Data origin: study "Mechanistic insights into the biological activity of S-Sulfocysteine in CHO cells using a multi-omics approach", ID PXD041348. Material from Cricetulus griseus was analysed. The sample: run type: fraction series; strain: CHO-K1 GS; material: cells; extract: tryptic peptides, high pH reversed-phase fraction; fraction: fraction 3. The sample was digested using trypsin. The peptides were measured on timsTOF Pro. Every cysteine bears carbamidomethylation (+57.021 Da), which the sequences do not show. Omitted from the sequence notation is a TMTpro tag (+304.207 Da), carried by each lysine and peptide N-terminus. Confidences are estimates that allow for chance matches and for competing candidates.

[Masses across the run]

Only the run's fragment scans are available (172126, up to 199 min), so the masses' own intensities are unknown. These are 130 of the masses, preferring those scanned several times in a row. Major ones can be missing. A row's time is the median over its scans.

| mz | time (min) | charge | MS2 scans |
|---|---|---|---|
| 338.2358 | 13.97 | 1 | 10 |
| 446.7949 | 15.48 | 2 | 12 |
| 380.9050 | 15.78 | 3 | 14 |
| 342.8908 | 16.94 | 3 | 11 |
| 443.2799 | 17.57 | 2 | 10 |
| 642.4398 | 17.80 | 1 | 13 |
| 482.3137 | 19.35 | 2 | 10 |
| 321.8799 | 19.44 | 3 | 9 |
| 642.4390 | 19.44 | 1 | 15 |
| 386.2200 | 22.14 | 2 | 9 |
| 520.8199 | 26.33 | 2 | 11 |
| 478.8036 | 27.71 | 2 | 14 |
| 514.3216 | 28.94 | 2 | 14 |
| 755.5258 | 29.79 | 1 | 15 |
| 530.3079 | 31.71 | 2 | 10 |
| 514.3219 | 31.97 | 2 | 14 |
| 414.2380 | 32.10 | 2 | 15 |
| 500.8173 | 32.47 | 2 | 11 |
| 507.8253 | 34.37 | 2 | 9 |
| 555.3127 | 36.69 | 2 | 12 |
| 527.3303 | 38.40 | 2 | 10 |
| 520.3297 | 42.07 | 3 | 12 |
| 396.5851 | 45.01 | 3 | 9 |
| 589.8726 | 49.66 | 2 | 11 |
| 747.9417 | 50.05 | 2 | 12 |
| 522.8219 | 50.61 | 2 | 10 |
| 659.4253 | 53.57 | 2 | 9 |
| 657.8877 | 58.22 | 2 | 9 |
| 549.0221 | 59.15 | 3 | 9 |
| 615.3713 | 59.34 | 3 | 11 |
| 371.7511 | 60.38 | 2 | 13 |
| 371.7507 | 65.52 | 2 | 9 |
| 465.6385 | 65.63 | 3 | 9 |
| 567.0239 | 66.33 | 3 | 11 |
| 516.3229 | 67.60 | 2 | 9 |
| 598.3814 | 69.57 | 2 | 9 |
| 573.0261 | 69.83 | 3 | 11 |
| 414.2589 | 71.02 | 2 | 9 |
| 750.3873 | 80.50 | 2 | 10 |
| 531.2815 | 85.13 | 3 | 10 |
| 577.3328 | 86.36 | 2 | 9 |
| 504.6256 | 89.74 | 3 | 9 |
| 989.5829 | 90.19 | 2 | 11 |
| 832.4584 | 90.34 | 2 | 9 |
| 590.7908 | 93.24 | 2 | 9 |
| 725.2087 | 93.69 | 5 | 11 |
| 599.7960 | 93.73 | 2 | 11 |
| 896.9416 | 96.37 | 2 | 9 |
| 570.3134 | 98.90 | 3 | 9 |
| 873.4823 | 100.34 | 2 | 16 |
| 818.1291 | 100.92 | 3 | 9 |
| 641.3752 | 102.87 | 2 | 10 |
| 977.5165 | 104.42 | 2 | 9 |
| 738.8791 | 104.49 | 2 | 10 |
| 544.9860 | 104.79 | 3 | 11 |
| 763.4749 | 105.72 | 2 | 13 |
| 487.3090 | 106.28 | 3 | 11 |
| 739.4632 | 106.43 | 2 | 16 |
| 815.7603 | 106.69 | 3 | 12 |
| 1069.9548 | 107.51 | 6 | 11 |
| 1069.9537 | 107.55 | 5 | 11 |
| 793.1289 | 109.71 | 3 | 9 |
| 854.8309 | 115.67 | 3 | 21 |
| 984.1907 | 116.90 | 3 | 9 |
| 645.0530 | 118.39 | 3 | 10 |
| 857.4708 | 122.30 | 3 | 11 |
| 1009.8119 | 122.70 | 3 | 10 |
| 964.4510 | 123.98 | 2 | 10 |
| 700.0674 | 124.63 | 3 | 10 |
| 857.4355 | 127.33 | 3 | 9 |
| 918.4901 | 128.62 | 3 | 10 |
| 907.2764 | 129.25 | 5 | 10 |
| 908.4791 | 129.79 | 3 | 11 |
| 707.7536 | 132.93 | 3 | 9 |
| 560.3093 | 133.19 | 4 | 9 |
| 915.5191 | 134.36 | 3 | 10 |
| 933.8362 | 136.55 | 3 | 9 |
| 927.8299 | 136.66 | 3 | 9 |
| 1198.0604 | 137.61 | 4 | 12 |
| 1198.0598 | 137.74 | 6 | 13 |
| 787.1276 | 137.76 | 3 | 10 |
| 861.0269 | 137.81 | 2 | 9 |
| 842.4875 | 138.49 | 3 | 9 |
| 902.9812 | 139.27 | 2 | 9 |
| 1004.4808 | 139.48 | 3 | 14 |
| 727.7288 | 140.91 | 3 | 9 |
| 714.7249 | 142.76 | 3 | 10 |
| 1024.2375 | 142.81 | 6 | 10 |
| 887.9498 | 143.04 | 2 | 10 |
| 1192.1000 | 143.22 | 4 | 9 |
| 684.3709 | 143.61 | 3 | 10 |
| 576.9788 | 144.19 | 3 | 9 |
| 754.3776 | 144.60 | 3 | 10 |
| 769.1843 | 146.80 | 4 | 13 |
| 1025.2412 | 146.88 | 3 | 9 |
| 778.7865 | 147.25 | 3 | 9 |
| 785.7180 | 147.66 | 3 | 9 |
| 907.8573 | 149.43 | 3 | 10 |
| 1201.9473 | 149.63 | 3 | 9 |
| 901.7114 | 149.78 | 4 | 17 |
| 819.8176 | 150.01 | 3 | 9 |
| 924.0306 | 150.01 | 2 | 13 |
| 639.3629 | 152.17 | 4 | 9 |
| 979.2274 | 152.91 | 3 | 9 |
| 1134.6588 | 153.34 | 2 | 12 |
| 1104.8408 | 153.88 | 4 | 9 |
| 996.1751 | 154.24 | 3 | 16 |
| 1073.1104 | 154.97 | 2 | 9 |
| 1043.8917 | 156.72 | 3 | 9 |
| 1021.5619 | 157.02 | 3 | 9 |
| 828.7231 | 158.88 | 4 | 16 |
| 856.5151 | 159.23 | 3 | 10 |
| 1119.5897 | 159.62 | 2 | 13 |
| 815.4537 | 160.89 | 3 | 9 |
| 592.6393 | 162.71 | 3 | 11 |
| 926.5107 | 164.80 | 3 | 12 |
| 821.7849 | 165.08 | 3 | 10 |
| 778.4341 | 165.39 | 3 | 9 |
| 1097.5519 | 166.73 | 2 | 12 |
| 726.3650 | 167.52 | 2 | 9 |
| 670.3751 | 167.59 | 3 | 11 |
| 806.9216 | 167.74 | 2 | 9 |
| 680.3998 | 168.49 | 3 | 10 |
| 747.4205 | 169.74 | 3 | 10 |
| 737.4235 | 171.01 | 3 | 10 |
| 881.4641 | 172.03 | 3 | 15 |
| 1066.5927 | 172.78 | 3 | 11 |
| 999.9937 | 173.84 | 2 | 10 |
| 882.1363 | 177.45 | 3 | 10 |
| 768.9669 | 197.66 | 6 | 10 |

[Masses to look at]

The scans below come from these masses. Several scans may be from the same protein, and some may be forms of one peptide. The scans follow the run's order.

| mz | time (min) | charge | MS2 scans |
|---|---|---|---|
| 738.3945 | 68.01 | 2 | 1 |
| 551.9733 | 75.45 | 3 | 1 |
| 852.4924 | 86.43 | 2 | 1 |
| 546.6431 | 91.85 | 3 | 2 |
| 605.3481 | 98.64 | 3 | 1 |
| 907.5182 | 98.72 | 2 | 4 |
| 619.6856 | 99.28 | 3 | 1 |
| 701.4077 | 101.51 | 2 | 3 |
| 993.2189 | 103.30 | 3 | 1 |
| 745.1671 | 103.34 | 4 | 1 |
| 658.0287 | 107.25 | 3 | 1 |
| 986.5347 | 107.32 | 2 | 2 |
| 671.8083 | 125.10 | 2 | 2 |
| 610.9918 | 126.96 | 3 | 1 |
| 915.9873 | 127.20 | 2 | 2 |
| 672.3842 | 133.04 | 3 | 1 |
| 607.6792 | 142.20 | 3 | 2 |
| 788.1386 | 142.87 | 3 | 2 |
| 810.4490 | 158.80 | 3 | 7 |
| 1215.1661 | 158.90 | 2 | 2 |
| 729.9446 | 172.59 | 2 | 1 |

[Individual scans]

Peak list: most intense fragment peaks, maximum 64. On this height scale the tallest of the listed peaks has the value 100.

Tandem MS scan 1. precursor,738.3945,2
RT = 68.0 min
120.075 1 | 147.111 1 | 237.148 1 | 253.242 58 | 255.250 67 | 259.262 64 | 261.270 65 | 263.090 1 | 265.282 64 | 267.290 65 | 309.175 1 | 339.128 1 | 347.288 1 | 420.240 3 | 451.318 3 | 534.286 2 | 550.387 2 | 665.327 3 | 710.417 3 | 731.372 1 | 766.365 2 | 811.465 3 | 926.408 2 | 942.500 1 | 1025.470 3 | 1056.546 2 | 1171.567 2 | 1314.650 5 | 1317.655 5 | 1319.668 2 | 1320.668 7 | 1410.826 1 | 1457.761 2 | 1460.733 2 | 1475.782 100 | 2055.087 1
Best match: DNMTCVK
Posterior probability: 0.90
Other candidates: none
Matched peaks: 451.318 = y1; 550.387 = y2; 710.417 = y3; 811.465 = y4; 942.500 = y5; 1056.546 = y6; 420.240 = b1; 534.286 = b2; 665.327 = b3; 766.365 = b4; 926.408 = b5; 1025.470 = b6; 1475.782 = prec

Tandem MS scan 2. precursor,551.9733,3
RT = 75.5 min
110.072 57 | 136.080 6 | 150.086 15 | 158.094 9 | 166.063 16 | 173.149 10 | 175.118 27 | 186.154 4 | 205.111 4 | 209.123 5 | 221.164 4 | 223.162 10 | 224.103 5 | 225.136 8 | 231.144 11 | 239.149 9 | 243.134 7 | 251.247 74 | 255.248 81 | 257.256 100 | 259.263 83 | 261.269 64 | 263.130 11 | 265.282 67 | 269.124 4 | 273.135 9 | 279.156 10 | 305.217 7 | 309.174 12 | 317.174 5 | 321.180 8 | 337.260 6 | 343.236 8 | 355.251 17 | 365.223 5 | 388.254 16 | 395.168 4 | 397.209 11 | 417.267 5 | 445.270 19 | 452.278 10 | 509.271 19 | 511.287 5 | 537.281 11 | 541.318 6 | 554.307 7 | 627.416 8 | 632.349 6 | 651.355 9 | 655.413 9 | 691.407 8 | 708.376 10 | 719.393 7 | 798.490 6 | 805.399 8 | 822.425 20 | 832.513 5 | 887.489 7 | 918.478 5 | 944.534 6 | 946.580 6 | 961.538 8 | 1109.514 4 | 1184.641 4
Best match: M[Oxidation]GPLINGPHLER
Posterior probability: 0.99
Other candidates: none
Matched peaks: 175.118 = y1; 209.123 = y3++; 554.307 = y4; 651.355 = y5; 708.376 = y6; 822.425 = y7; 509.271 = b2; 158.094 = y1-NH3; 537.281 = y4-NH3; 317.174 = y5-H2O++; 805.399 = y7-NH3; 918.478 = y8-NH3; 1184.641 = y11-H2O; 445.270 = b2-CH4SO; 110.072 = imm H

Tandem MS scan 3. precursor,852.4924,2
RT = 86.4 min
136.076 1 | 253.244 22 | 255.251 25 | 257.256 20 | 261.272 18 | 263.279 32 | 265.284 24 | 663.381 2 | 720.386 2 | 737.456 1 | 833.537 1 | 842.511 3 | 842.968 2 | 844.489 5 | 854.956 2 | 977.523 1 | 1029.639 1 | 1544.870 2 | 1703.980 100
Best match: QETTVNYLK
Posterior probability: 0.60
Other candidates: another sequence or form, probability 0.40
Matched peaks: 977.523 = b6; 1703.980 = prec; 136.076 = imm Y

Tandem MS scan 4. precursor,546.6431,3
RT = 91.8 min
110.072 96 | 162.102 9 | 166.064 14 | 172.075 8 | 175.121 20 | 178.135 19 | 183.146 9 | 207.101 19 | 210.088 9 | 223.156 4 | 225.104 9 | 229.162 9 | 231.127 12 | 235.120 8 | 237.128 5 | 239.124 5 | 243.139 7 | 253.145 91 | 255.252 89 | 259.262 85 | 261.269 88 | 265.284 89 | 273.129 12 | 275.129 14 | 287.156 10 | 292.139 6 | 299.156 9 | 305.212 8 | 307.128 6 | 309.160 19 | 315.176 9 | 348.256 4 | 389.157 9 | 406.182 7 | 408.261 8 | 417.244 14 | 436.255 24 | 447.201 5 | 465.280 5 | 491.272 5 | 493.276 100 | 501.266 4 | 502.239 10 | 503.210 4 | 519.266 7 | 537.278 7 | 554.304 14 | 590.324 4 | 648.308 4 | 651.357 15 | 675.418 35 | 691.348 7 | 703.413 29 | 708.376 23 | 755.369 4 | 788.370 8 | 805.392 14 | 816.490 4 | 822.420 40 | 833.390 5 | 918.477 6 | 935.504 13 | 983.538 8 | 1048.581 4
Compared with scan 2, the neutral mass is about 15.99 Da lighter. Recurring here: scan 2's y1, y4, y5, y6 and y7. Shifted by that mass: scan 2's b2 to 493.276.
Best match: MGPLINGPHLER
Posterior probability: 0.99
Other candidates: none
Matched peaks: 175.121 = y1; 417.244 = y3; 554.304 = y4; 651.357 = y5; 708.376 = y6; 822.420 = y7; 935.504 = y8; 1048.581 = y9; 436.255 = b1; 493.276 = b2; 590.324 = b3; 703.413 = b4; 816.490 = b5; 537.278 = y4-NH3; 691.348 = y6-NH3; 805.392 = y7-NH3; 918.477 = y8-NH3; 408.261 = a1; 465.280 = a2; 675.418 = a4; 292.139 = int. GPH; 406.182 = int. NGPH; 110.072 = imm H; 305.212 = intact tag

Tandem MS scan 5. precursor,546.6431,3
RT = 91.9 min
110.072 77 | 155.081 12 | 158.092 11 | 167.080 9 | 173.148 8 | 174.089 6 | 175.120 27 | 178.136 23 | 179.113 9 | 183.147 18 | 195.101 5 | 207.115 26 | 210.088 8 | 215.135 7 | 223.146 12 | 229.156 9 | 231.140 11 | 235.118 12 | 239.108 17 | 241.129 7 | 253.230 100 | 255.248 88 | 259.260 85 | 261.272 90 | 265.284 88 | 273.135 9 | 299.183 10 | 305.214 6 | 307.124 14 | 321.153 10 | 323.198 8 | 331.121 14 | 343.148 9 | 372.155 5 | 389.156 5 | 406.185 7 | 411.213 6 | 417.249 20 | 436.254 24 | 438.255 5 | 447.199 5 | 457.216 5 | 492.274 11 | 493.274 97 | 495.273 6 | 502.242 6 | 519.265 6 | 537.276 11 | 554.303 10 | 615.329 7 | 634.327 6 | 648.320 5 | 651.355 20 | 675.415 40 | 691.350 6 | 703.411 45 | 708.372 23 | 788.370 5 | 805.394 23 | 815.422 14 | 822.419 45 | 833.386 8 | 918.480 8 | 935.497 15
Same precursor as scan 4 and at about the same time. Shared peaks include that scan's b4, y1, y3, y4, y5, y6, y7 and y8.
Best match: MGPLINGPHLER
Posterior probability: 0.99
Other candidates: none
Matched peaks: 175.120 = y1; 417.249 = y3; 554.303 = y4; 651.355 = y5; 708.372 = y6; 822.419 = y7; 935.497 = y8; 436.254 = b1; 493.274 = b2; 703.411 = b4; 158.092 = y1-NH3; 537.276 = y4-NH3; 634.327 = y5-NH3; 691.350 = y6-NH3; 805.394 = y7-NH3; 918.480 = y8-NH3; 675.415 = a4; 406.185 = int. NGPH; 110.072 = imm H; 305.214 = intact tag

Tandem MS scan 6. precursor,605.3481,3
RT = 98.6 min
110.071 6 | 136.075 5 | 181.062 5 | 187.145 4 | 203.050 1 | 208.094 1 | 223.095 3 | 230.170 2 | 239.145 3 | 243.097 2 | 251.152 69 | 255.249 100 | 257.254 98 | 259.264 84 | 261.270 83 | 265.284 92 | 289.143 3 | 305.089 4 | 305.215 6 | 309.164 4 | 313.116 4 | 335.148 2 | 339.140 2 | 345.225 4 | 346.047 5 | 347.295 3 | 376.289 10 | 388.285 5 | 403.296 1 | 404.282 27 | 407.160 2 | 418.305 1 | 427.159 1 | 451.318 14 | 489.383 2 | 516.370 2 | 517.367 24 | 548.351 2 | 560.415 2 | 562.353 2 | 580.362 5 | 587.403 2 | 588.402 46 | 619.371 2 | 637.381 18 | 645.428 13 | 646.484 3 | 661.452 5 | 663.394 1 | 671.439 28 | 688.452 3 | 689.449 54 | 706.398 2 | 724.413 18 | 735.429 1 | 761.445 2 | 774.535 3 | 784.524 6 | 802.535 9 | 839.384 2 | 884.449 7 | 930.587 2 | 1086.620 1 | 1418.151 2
Best match: VIATLQCSGEK
Posterior probability: 0.99
Other candidates: none
Matched peaks: 451.318 = y1; 580.362 = y2; 637.381 = y3; 724.413 = y4; 884.449 = y5; 404.282 = b1; 517.367 = b2; 588.402 = b3; 689.449 = b4; 802.535 = b5; 930.587 = b6; 562.353 = y2-H2O; 619.371 = y3-H2O; 706.398 = y4-H2O; 671.439 = b4-H2O; 784.524 = b5-H2O; 376.289 = a1; 661.452 = a4; 774.535 = a5; 305.089 = int. CSG; 305.215 = intact tag

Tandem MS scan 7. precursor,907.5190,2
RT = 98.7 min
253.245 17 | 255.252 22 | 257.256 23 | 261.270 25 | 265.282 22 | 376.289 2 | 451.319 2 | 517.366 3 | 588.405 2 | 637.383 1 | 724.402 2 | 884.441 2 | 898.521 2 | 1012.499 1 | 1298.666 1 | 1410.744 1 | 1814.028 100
Same neutral mass as scan 6, in a different charge state and at about the same time. The peaks in common include scan 6's b2, b3, y1, y3, y4 and y5.
Best match: VIATLQCSGEK
Posterior probability: 0.90
Other candidates: none
Matched peaks: 451.319 = y1; 637.383 = y3; 724.402 = y4; 884.441 = y5; 1012.499 = y6; 1410.744 = y10; 517.366 = b2; 588.405 = b3; 376.289 = a1; 898.521 = prec-H2O++; 1814.028 = prec

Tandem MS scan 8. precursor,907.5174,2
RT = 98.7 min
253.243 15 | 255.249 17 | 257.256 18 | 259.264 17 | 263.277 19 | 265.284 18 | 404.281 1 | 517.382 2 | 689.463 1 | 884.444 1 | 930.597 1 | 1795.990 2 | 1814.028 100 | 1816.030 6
Same neutral mass as scan 6, in a different charge state and at about the same time. Shared peaks include scan 6's b1, b4, b6 and y5.
Best match: VIATLQCSGEK
Posterior probability: 0.90
Other candidates: none
Matched peaks: 884.444 = y5; 404.281 = b1; 689.463 = b4; 930.597 = b6; 1814.028 = prec

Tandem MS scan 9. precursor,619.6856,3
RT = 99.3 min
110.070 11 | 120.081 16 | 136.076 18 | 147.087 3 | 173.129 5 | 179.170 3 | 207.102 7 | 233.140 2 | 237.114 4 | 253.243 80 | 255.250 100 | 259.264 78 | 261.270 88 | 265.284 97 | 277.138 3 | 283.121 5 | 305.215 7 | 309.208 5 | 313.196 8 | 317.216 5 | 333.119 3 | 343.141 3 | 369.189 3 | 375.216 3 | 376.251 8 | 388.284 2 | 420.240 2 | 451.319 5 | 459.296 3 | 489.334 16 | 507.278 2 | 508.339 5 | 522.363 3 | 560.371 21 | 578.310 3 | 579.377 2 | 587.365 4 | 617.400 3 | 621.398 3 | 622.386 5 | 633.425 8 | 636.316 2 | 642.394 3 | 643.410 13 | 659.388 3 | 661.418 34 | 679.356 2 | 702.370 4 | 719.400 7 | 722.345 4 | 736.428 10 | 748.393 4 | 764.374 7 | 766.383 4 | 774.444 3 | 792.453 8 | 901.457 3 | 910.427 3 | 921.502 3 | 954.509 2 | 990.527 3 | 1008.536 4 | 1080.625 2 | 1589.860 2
Best match: AIATMESINNGK
Posterior probability: 0.99
Other candidates: none
Matched peaks: 451.319 = y1; 508.339 = y2; 622.386 = y3; 736.428 = y4; 376.251 = b1; 489.334 = b2; 560.371 = b3; 661.418 = b4; 792.453 = b5; 921.502 = b6; 1008.536 = b7; 719.400 = y4-NH3; 643.410 = b4-H2O; 774.444 = b5-H2O; 990.527 = b7-H2O; 633.425 = a4; 305.215 = intact tag

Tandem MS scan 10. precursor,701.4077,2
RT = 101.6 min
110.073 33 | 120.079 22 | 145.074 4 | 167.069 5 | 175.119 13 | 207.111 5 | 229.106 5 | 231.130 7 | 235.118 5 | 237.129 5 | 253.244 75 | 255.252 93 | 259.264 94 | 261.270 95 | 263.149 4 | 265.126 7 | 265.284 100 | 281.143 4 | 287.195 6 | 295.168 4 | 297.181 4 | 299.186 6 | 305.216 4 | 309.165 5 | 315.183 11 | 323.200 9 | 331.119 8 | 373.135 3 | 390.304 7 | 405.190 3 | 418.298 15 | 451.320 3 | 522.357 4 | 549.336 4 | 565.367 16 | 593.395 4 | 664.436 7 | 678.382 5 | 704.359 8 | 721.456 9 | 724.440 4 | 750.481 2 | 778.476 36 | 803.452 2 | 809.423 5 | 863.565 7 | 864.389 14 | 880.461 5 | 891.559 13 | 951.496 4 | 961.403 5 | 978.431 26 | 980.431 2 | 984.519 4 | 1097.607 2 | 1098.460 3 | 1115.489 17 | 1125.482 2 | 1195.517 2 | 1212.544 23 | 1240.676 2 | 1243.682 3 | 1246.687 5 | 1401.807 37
Best match: IMEMAAK
Posterior probability: 0.90
Other candidates: none
Matched peaks: 451.320 = y1; 522.357 = y2; 593.395 = y3; 724.440 = y4; 984.519 = y6; 418.298 = b1; 549.336 = b2; 678.382 = b3; 809.423 = b4; 880.461 = b5; 951.496 = b6; 390.304 = a1; 1401.807 = prec; 305.216 = intact tag
Another precursor seems to contribute: IFVGGIPHNCGETELR, 3+, precursor 701.70. Ions: 175.119 = y1; 565.367 = b2; 664.436 = b3; 704.359 = y6; 721.456 = b4; 778.476 = b5; 864.389 = y7; 891.559 = b6; 978.431 = y8; 1115.489 = y9; 1212.544 = y10

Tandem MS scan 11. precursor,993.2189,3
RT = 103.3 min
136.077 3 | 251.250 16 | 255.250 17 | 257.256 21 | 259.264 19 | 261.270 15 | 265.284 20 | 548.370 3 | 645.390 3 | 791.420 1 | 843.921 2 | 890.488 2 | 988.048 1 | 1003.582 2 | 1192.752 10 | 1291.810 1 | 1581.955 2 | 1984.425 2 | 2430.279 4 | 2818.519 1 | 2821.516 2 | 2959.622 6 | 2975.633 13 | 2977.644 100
Best match: EQGATVLYGGDQYVPKDPK
Posterior probability: 0.90
Other candidates: none
Matched peaks: 548.370 = y2; 1192.752 = y5; 1291.810 = y6; 988.048 = y12++; 791.420 = b5; 890.488 = b6; 1003.582 = b7; 2430.279 = b17; 645.390 = y3-H2O; 2977.644 = prec; 136.077 = imm Y

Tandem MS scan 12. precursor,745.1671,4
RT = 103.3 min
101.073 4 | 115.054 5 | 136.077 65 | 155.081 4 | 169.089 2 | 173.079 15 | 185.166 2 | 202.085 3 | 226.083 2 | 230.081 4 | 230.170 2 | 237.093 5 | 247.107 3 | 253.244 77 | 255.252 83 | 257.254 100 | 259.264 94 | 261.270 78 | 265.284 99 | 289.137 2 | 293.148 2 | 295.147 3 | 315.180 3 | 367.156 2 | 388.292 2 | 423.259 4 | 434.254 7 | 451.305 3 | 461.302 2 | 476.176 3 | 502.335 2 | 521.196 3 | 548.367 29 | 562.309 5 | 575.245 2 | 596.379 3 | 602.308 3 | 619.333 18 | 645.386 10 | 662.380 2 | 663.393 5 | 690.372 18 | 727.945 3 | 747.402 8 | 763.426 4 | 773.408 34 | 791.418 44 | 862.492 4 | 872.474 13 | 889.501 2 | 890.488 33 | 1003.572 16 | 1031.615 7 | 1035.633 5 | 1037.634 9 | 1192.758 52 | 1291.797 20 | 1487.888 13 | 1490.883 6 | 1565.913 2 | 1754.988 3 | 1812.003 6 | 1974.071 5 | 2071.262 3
The same neutral mass as scan 11, at another charge and at about the same time. Shared peaks include that scan's b5, b6, b7, y2, y5 and y6.
Best match: EQGATVLYGGDQYVPKDPK
Posterior probability: 0.99
Other candidates: none
Matched peaks: 548.367 = y2; 663.393 = y3; 1192.758 = y5; 1291.797 = y6; 727.945 = y7++; 1754.988 = y10; 1812.003 = y11; 763.426 = y15+++; 434.254 = b1; 562.309 = b2; 619.333 = b3; 690.372 = b4; 791.418 = b5; 890.488 = b6; 1003.572 = b7; 645.386 = y3-H2O; 1565.913 = y8-NH3; 602.308 = b3-NH3; 773.408 = b5-H2O; 872.474 = b6-H2O; 662.380 = a4; 862.492 = a6; 136.077 = imm Y

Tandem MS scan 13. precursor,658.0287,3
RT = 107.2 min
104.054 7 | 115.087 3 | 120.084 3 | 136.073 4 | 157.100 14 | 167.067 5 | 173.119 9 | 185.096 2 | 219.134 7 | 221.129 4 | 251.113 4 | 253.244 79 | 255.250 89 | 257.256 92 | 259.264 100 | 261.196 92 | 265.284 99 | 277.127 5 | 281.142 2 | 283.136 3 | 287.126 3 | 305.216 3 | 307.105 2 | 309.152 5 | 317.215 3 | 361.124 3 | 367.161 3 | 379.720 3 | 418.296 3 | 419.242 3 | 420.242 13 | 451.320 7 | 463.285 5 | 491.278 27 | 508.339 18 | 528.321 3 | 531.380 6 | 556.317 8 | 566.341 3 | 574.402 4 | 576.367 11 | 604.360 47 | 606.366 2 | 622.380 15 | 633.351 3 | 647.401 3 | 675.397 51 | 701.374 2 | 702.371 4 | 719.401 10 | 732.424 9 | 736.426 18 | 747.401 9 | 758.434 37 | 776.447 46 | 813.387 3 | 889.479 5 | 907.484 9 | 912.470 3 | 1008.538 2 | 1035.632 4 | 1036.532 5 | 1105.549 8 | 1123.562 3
Relative to scan 9, the neutral mass is about 115.03 Da heavier. Recurring here: scan 9's y1, y2, y3 and y4. Moved by the same mass: scan 9's b1 to 491.278 (b2 here), b2 to 604.360 (b3 here), b3 to 675.397 (b4 here), b4 to 776.447 (b5 here), b5 to 907.484 (b6 here).
Best match: DAIATMESINNGK
Posterior probability: 0.99
Other candidates: none
Matched peaks: 451.320 = y1; 508.339 = y2; 622.380 = y3; 736.426 = y4; 420.242 = b1; 491.278 = b2; 604.360 = b3; 675.397 = b4; 776.447 = b5; 907.484 = b6; 1036.532 = b7; 1123.562 = b8; 719.401 = y4-NH3; 758.434 = b5-H2O; 889.479 = b6-H2O; 1105.549 = b8-H2O; 463.285 = a2; 576.367 = a3; 647.401 = a4; 1008.538 = a7; 104.054 = imm M; 305.216 = intact tag

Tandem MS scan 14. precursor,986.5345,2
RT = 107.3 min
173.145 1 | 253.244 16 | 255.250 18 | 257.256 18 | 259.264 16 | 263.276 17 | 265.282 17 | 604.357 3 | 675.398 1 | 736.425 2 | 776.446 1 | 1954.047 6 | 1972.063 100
The same neutral mass as scan 13, at another charge and at about the same time. Shared peaks include that scan's b3, b4, b5 and y4.
Best match: DAIATMESINNGK
Posterior probability: 0.90
Other candidates: none
Matched peaks: 736.425 = y4; 604.357 = b3; 675.398 = b4; 776.446 = b5; 1972.063 = prec

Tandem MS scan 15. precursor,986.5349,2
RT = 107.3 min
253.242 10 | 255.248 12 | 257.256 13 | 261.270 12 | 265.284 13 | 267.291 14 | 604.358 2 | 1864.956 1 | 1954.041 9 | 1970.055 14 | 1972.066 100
Best match: DAIATMESINNGK
Posterior probability: 0.60
Other candidates: another sequence or form, probability 0.40
Matched peaks: 604.358 = b3; 1972.066 = prec

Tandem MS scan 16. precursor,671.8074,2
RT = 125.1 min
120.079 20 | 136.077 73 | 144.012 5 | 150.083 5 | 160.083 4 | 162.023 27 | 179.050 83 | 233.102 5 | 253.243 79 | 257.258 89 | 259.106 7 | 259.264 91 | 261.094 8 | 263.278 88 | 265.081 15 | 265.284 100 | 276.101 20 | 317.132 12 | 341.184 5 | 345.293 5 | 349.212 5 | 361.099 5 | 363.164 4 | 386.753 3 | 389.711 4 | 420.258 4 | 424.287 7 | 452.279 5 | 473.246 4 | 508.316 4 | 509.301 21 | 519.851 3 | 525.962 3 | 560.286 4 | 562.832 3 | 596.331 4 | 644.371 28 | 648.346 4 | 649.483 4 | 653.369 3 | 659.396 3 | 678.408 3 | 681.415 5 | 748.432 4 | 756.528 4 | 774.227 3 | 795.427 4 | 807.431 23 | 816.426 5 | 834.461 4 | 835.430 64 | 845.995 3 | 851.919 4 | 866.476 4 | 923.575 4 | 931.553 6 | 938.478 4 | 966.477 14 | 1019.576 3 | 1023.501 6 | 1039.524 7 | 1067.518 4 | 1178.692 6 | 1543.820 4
Best match: FGYYMTPC
Posterior probability: 0.99
Other candidates: none
Matched peaks: 179.050 = y1; 276.101 = y2; 452.279 = b1; 509.301 = b2; 835.430 = b4; 966.477 = b5; 1067.518 = b6; 424.287 = a1; 644.371 = a3; 807.431 = a4; 938.478 = a5; 1039.524 = a6; 120.079 = imm F; 136.077 = imm Y

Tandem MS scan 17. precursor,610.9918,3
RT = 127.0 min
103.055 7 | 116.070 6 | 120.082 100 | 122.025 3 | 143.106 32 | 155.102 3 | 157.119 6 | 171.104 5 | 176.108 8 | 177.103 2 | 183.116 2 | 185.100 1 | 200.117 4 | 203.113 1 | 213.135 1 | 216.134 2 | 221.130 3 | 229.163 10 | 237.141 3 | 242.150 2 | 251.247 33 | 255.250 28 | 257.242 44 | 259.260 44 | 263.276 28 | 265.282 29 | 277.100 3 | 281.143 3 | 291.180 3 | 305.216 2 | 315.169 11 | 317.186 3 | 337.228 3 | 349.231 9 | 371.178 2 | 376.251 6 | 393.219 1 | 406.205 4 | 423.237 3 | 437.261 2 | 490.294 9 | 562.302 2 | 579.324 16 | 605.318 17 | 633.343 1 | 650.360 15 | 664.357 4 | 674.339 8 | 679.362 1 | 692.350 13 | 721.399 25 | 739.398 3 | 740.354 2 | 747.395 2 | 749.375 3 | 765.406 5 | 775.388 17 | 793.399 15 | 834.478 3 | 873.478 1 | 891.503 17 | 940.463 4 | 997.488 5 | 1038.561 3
Best match: ANDSTFGLAAGVFTR
Posterior probability: 0.99
Other candidates: none
Matched peaks: 423.237 = y3; 579.324 = y5; 650.360 = y6; 721.399 = y7; 834.478 = y8; 891.503 = y9; 1038.561 = y10; 376.251 = b1; 490.294 = b2; 605.318 = b3; 692.350 = b4; 793.399 = b5; 940.463 = b6; 997.488 = b7; 406.205 = y3-NH3; 203.113 = y3-H2O++; 562.302 = y5-NH3; 674.339 = b4-H2O; 775.388 = b5-H2O; 664.357 = a4; 765.406 = a5; 242.150 = int. GLA; 120.082 = imm F; 305.216 = intact tag

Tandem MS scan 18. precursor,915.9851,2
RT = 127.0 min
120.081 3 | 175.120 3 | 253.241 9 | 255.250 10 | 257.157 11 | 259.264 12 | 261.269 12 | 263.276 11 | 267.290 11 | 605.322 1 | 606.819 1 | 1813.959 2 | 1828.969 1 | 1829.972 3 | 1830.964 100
Best match: ANDSTFGLAAGVFTR
Posterior probability: 0.60
Other candidates: another sequence or form, probability 0.40
Matched peaks: 175.120 = y1; 605.322 = b3; 1830.964 = prec; 120.081 = imm F

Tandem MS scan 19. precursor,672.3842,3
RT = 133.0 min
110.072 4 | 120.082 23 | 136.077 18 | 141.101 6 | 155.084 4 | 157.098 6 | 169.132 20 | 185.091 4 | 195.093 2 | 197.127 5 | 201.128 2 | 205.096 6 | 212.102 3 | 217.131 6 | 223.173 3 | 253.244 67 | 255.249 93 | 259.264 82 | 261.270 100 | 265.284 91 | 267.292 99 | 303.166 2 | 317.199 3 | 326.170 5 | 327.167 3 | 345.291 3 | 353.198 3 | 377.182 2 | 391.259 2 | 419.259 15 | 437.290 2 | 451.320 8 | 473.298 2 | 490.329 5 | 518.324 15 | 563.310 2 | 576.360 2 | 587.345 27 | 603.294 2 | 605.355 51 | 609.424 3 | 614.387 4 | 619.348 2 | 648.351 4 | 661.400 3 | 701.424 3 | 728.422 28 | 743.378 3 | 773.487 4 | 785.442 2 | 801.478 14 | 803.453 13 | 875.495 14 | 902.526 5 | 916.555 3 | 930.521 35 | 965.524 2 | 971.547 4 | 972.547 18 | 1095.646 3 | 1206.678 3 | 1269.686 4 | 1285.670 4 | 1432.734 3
Best match: NVSPVELPFGGYK
Posterior probability: 0.99
Other candidates: none
Matched peaks: 451.320 = y1; 614.387 = y2; 728.422 = y4; 875.495 = y5; 972.547 = y6; 419.259 = b1; 518.324 = b2; 605.355 = b3; 801.478 = b5; 930.521 = b6; 587.345 = b3-H2O; 391.259 = a1; 490.329 = a2; 773.487 = a5; 902.526 = a6; 326.170 = int. PVE; 120.082 = imm F; 136.077 = imm Y

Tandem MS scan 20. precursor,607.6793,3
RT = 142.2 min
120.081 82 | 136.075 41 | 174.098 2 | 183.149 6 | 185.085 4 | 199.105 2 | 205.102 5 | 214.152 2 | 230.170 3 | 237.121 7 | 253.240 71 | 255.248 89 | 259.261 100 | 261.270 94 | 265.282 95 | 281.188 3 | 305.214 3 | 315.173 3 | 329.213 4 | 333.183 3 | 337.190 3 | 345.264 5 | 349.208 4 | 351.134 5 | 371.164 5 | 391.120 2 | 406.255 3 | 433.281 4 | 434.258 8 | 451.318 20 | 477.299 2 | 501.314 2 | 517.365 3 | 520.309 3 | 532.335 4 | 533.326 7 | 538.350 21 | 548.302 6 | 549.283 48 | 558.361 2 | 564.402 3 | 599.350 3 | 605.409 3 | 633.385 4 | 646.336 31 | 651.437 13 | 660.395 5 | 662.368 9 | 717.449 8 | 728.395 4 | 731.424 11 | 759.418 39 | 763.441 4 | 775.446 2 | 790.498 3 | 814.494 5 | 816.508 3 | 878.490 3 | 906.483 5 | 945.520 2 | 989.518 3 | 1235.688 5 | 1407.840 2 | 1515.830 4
Best match: EDPIFTYLSK
Posterior probability: 0.99
Other candidates: none
Matched peaks: 451.318 = y1; 538.350 = y2; 651.437 = y3; 814.494 = y4; 434.258 = b1; 549.283 = b2; 646.336 = b3; 759.418 = b4; 906.483 = b5; 989.518 = b6-H2O; 406.255 = a1; 731.424 = a4; 878.490 = a5; 120.081 = imm F; 136.075 = imm Y; 305.214 = intact tag

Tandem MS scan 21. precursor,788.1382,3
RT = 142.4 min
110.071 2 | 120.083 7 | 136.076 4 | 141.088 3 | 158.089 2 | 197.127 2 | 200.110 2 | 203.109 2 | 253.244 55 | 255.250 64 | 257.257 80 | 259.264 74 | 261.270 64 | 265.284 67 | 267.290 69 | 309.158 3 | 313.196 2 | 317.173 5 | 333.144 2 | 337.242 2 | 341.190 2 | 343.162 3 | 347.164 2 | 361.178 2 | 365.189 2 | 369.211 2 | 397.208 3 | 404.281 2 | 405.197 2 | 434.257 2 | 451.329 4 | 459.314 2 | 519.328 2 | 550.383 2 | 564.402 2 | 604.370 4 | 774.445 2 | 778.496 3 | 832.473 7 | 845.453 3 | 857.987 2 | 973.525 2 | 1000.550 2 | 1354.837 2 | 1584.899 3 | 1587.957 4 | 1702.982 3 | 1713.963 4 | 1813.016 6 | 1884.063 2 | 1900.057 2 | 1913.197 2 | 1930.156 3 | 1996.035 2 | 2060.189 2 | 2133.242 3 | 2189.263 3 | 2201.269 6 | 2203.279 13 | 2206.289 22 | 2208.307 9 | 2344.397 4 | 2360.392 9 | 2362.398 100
Best match: EIIDKFTEEVVK
Posterior probability: 0.90
Other candidates: none
Matched peaks: 550.383 = y2; 778.496 = y4; 1587.957 = y8; 1702.982 = y9; 434.257 = b1; 604.370 = b5++; 1354.837 = b6; 1584.899 = b8; 1713.963 = b9; 1813.016 = b10; 2362.398 = prec; 120.083 = imm F

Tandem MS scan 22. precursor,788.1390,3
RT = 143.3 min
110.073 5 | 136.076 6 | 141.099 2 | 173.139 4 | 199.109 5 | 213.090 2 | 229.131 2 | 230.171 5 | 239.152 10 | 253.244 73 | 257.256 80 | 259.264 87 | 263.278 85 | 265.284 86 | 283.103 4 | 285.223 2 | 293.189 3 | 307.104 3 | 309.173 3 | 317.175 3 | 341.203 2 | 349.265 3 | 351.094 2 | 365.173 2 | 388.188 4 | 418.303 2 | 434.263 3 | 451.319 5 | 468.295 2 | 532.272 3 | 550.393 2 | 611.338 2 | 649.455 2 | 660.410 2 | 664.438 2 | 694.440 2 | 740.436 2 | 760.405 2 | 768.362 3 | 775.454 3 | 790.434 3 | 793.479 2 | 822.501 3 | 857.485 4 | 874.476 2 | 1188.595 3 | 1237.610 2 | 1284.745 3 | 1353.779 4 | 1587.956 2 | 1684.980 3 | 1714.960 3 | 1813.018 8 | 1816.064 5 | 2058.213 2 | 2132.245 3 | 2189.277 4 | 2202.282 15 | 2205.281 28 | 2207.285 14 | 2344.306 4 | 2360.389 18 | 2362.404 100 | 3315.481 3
Same precursor as scan 21. Shared peaks include scan 21's b10, y2 and y8.
Best match: EIIDKFTEEVVK
Posterior probability: 0.90
Other candidates: none
Matched peaks: 451.319 = y1; 550.393 = y2; 649.455 = y3; 1587.956 = y8; 1816.064 = y10; 775.454 = b4; 857.485 = b9++; 1813.018 = b10; 1684.980 = y9-H2O; 2362.404 = prec

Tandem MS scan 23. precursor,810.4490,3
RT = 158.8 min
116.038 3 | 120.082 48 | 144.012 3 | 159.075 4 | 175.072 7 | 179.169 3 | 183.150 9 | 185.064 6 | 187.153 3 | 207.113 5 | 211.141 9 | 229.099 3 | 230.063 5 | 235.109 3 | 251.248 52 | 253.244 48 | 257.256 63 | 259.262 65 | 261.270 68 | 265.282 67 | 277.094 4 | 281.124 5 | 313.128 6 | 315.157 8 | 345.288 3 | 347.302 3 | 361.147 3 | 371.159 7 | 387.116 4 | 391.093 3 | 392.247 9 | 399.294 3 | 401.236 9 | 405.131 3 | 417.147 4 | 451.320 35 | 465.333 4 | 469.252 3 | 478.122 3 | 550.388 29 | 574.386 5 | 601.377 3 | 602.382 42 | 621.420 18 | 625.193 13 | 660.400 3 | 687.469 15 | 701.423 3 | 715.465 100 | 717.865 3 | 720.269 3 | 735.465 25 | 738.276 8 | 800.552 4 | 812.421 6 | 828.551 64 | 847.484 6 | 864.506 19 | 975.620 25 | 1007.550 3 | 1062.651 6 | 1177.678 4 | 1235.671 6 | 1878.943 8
Best match: SPLIIFSDCDLENAVK
Posterior probability: 0.99
Other candidates: none
Matched peaks: 451.320 = y1; 550.388 = y2; 621.420 = y3; 735.465 = y4; 864.506 = y5; 392.247 = b1; 602.382 = b3; 715.465 = b4; 828.551 = b5; 975.620 = b6; 1062.651 = b7; 1177.678 = b8; 847.484 = y5-NH3; 574.386 = a3; 687.469 = a4; 800.552 = a5; 207.113 = int. FS-CO; 235.109 = int. FS; 391.093 = int. DCD; 478.122 = int. SDCD; 120.082 = imm F

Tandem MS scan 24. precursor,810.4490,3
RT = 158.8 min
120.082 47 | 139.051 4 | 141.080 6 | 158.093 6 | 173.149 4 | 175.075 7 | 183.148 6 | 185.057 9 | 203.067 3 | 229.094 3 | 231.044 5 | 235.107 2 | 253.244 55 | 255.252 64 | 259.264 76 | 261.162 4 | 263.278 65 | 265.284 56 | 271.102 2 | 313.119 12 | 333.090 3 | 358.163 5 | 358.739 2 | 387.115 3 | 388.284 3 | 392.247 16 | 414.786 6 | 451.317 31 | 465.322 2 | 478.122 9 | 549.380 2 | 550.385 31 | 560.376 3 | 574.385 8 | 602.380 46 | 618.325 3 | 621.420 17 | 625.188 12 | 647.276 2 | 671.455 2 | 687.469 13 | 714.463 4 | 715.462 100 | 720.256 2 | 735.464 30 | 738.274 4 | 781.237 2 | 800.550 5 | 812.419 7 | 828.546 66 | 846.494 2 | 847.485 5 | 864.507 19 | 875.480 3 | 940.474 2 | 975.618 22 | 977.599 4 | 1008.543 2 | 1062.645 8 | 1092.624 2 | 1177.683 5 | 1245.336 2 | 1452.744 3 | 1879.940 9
The same precursor as scan 23 and at about the same time. Recurring here: that scan's b6, b7, b8, y1, y2, y3, y4 and y5.
Best match: SPLIIFSDCDLENAVK
Posterior probability: 0.99
Other candidates: none
Matched peaks: 451.317 = y1; 550.385 = y2; 621.420 = y3; 735.464 = y4; 864.507 = y5; 977.599 = y6; 1092.624 = y7; 392.247 = b1; 602.380 = b3; 715.462 = b4; 828.546 = b5; 975.618 = b6; 1062.645 = b7; 1177.683 = b8; 1452.744 = b10; 1879.940 = b14; 846.494 = y5-H2O; 847.485 = y5-NH3; 618.325 = y8-NH3++; 574.385 = a3; 687.469 = a4; 800.550 = a5; 203.067 = int. SD; 235.107 = int. FS; 478.122 = int. SDCD; 120.082 = imm F

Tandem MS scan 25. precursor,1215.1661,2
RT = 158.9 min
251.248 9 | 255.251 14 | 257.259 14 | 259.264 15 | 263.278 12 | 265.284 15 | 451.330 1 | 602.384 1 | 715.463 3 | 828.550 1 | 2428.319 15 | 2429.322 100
The same neutral mass as scan 23, at another charge and at about the same time. The peaks in common include that scan's b3, b4 and b5.
Best match: SPLIIFSDCDLENAVK
Posterior probability: 0.60
Other candidates: another sequence or form, probability 0.40
Matched peaks: 602.384 = b3; 715.463 = b4; 828.550 = b5; 2429.322 = prec

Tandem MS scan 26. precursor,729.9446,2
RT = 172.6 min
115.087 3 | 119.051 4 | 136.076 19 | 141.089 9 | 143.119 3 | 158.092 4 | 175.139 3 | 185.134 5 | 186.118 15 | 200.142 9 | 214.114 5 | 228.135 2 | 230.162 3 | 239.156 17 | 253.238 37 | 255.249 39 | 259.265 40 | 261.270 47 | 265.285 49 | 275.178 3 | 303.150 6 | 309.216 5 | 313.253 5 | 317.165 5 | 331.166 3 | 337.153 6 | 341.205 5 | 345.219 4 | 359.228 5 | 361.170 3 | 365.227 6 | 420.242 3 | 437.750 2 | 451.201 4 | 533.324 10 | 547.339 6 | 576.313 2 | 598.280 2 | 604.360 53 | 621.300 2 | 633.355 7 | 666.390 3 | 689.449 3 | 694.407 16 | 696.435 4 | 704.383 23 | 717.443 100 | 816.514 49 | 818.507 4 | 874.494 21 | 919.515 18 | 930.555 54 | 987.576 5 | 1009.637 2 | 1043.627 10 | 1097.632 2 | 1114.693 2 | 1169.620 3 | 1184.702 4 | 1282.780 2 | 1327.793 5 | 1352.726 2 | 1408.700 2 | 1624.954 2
Best match: DIALVNLANVL
Posterior probability: 0.99
Other candidates: none
Matched peaks: 345.219 = y3; 420.242 = b1; 533.324 = b2; 604.360 = b3; 717.443 = b4; 816.514 = b5; 930.555 = b6; 1043.627 = b7; 1114.693 = b8; 1327.793 = b10; 1097.632 = b8-NH3; 689.449 = a4

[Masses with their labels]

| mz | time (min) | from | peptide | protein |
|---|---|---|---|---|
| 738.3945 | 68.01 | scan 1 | DNMTCVK | Aldh9a1 |
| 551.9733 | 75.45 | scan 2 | M[Oxidation]GPLINGPHLER | Aldh9a1 |
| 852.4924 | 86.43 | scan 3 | QETTVNYLK (uncertain) | Ttc17, if the peptide is right |
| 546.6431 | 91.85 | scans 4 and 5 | MGPLINGPHLER | Aldh9a1 |
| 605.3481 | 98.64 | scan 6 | VIATLQCSGEK | Aldh9a1 |
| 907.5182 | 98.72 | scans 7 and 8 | VIATLQCSGEK | Aldh9a1 |
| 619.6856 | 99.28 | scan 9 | AIATMESINNGK | Aldh9a1 |
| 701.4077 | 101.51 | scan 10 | IMEMAAK | Aldh9a1 |
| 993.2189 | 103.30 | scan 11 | EQGATVLYGGDQYVPKDPK | Aldh9a1 |
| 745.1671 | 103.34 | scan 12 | EQGATVLYGGDQYVPKDPK | Aldh9a1 |
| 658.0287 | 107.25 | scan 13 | DAIATMESINNGK | Aldh9a1 |
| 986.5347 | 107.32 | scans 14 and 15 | DAIATMESINNGK | Aldh9a1 |
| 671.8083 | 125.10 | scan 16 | FGYYMTPC | Aldh9a1 |
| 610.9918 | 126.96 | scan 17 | ANDSTFGLAAGVFTR | Aldh9a1 |
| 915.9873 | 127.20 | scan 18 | ANDSTFGLAAGVFTR (uncertain) | Aldh9a1, if the peptide is right |
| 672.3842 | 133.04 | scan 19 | NVSPVELPFGGYK | Aldh9a1 |
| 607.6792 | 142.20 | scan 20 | EDPIFTYLSK | Ttc17 |
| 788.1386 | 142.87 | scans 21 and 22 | EIIDKFTEEVVK | Aldh9a1 |
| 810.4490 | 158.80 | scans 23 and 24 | SPLIIFSDCDLENAVK | Aldh9a1 |
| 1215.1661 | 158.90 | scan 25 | SPLIIFSDCDLENAVK (uncertain) | Aldh9a1, if the peptide is right |
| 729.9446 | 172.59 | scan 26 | DIALVNLANVL | Ttc17 |

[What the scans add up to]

- Scans 1, 2, 4, 5, 6, 7, 8, 9, 10, 11, 12, 13, 14, 16, 17, 19, 21, 22, 23 and 24: 12 peptides of 4-trimethylaminobutyraldehyde dehydrogenase (Aldh9a1, A0A8C2N043). These scans cover residues 63-73, 113-125, 264-270, 283-298, 323-334, 351-362, 372-390, 393-400, 407-413, 436-450 and 473-485 of its 521 residues. Scans 15, 18 and 25 may belong here too.
- Scans 20 and 26: 2 peptides of Tetratricopeptide repeat protein 17 (Ttc17, G3HWX6). These scans cover residues 193-202 and 262-272 of its 1198 residues. Scan 3 may belong here too.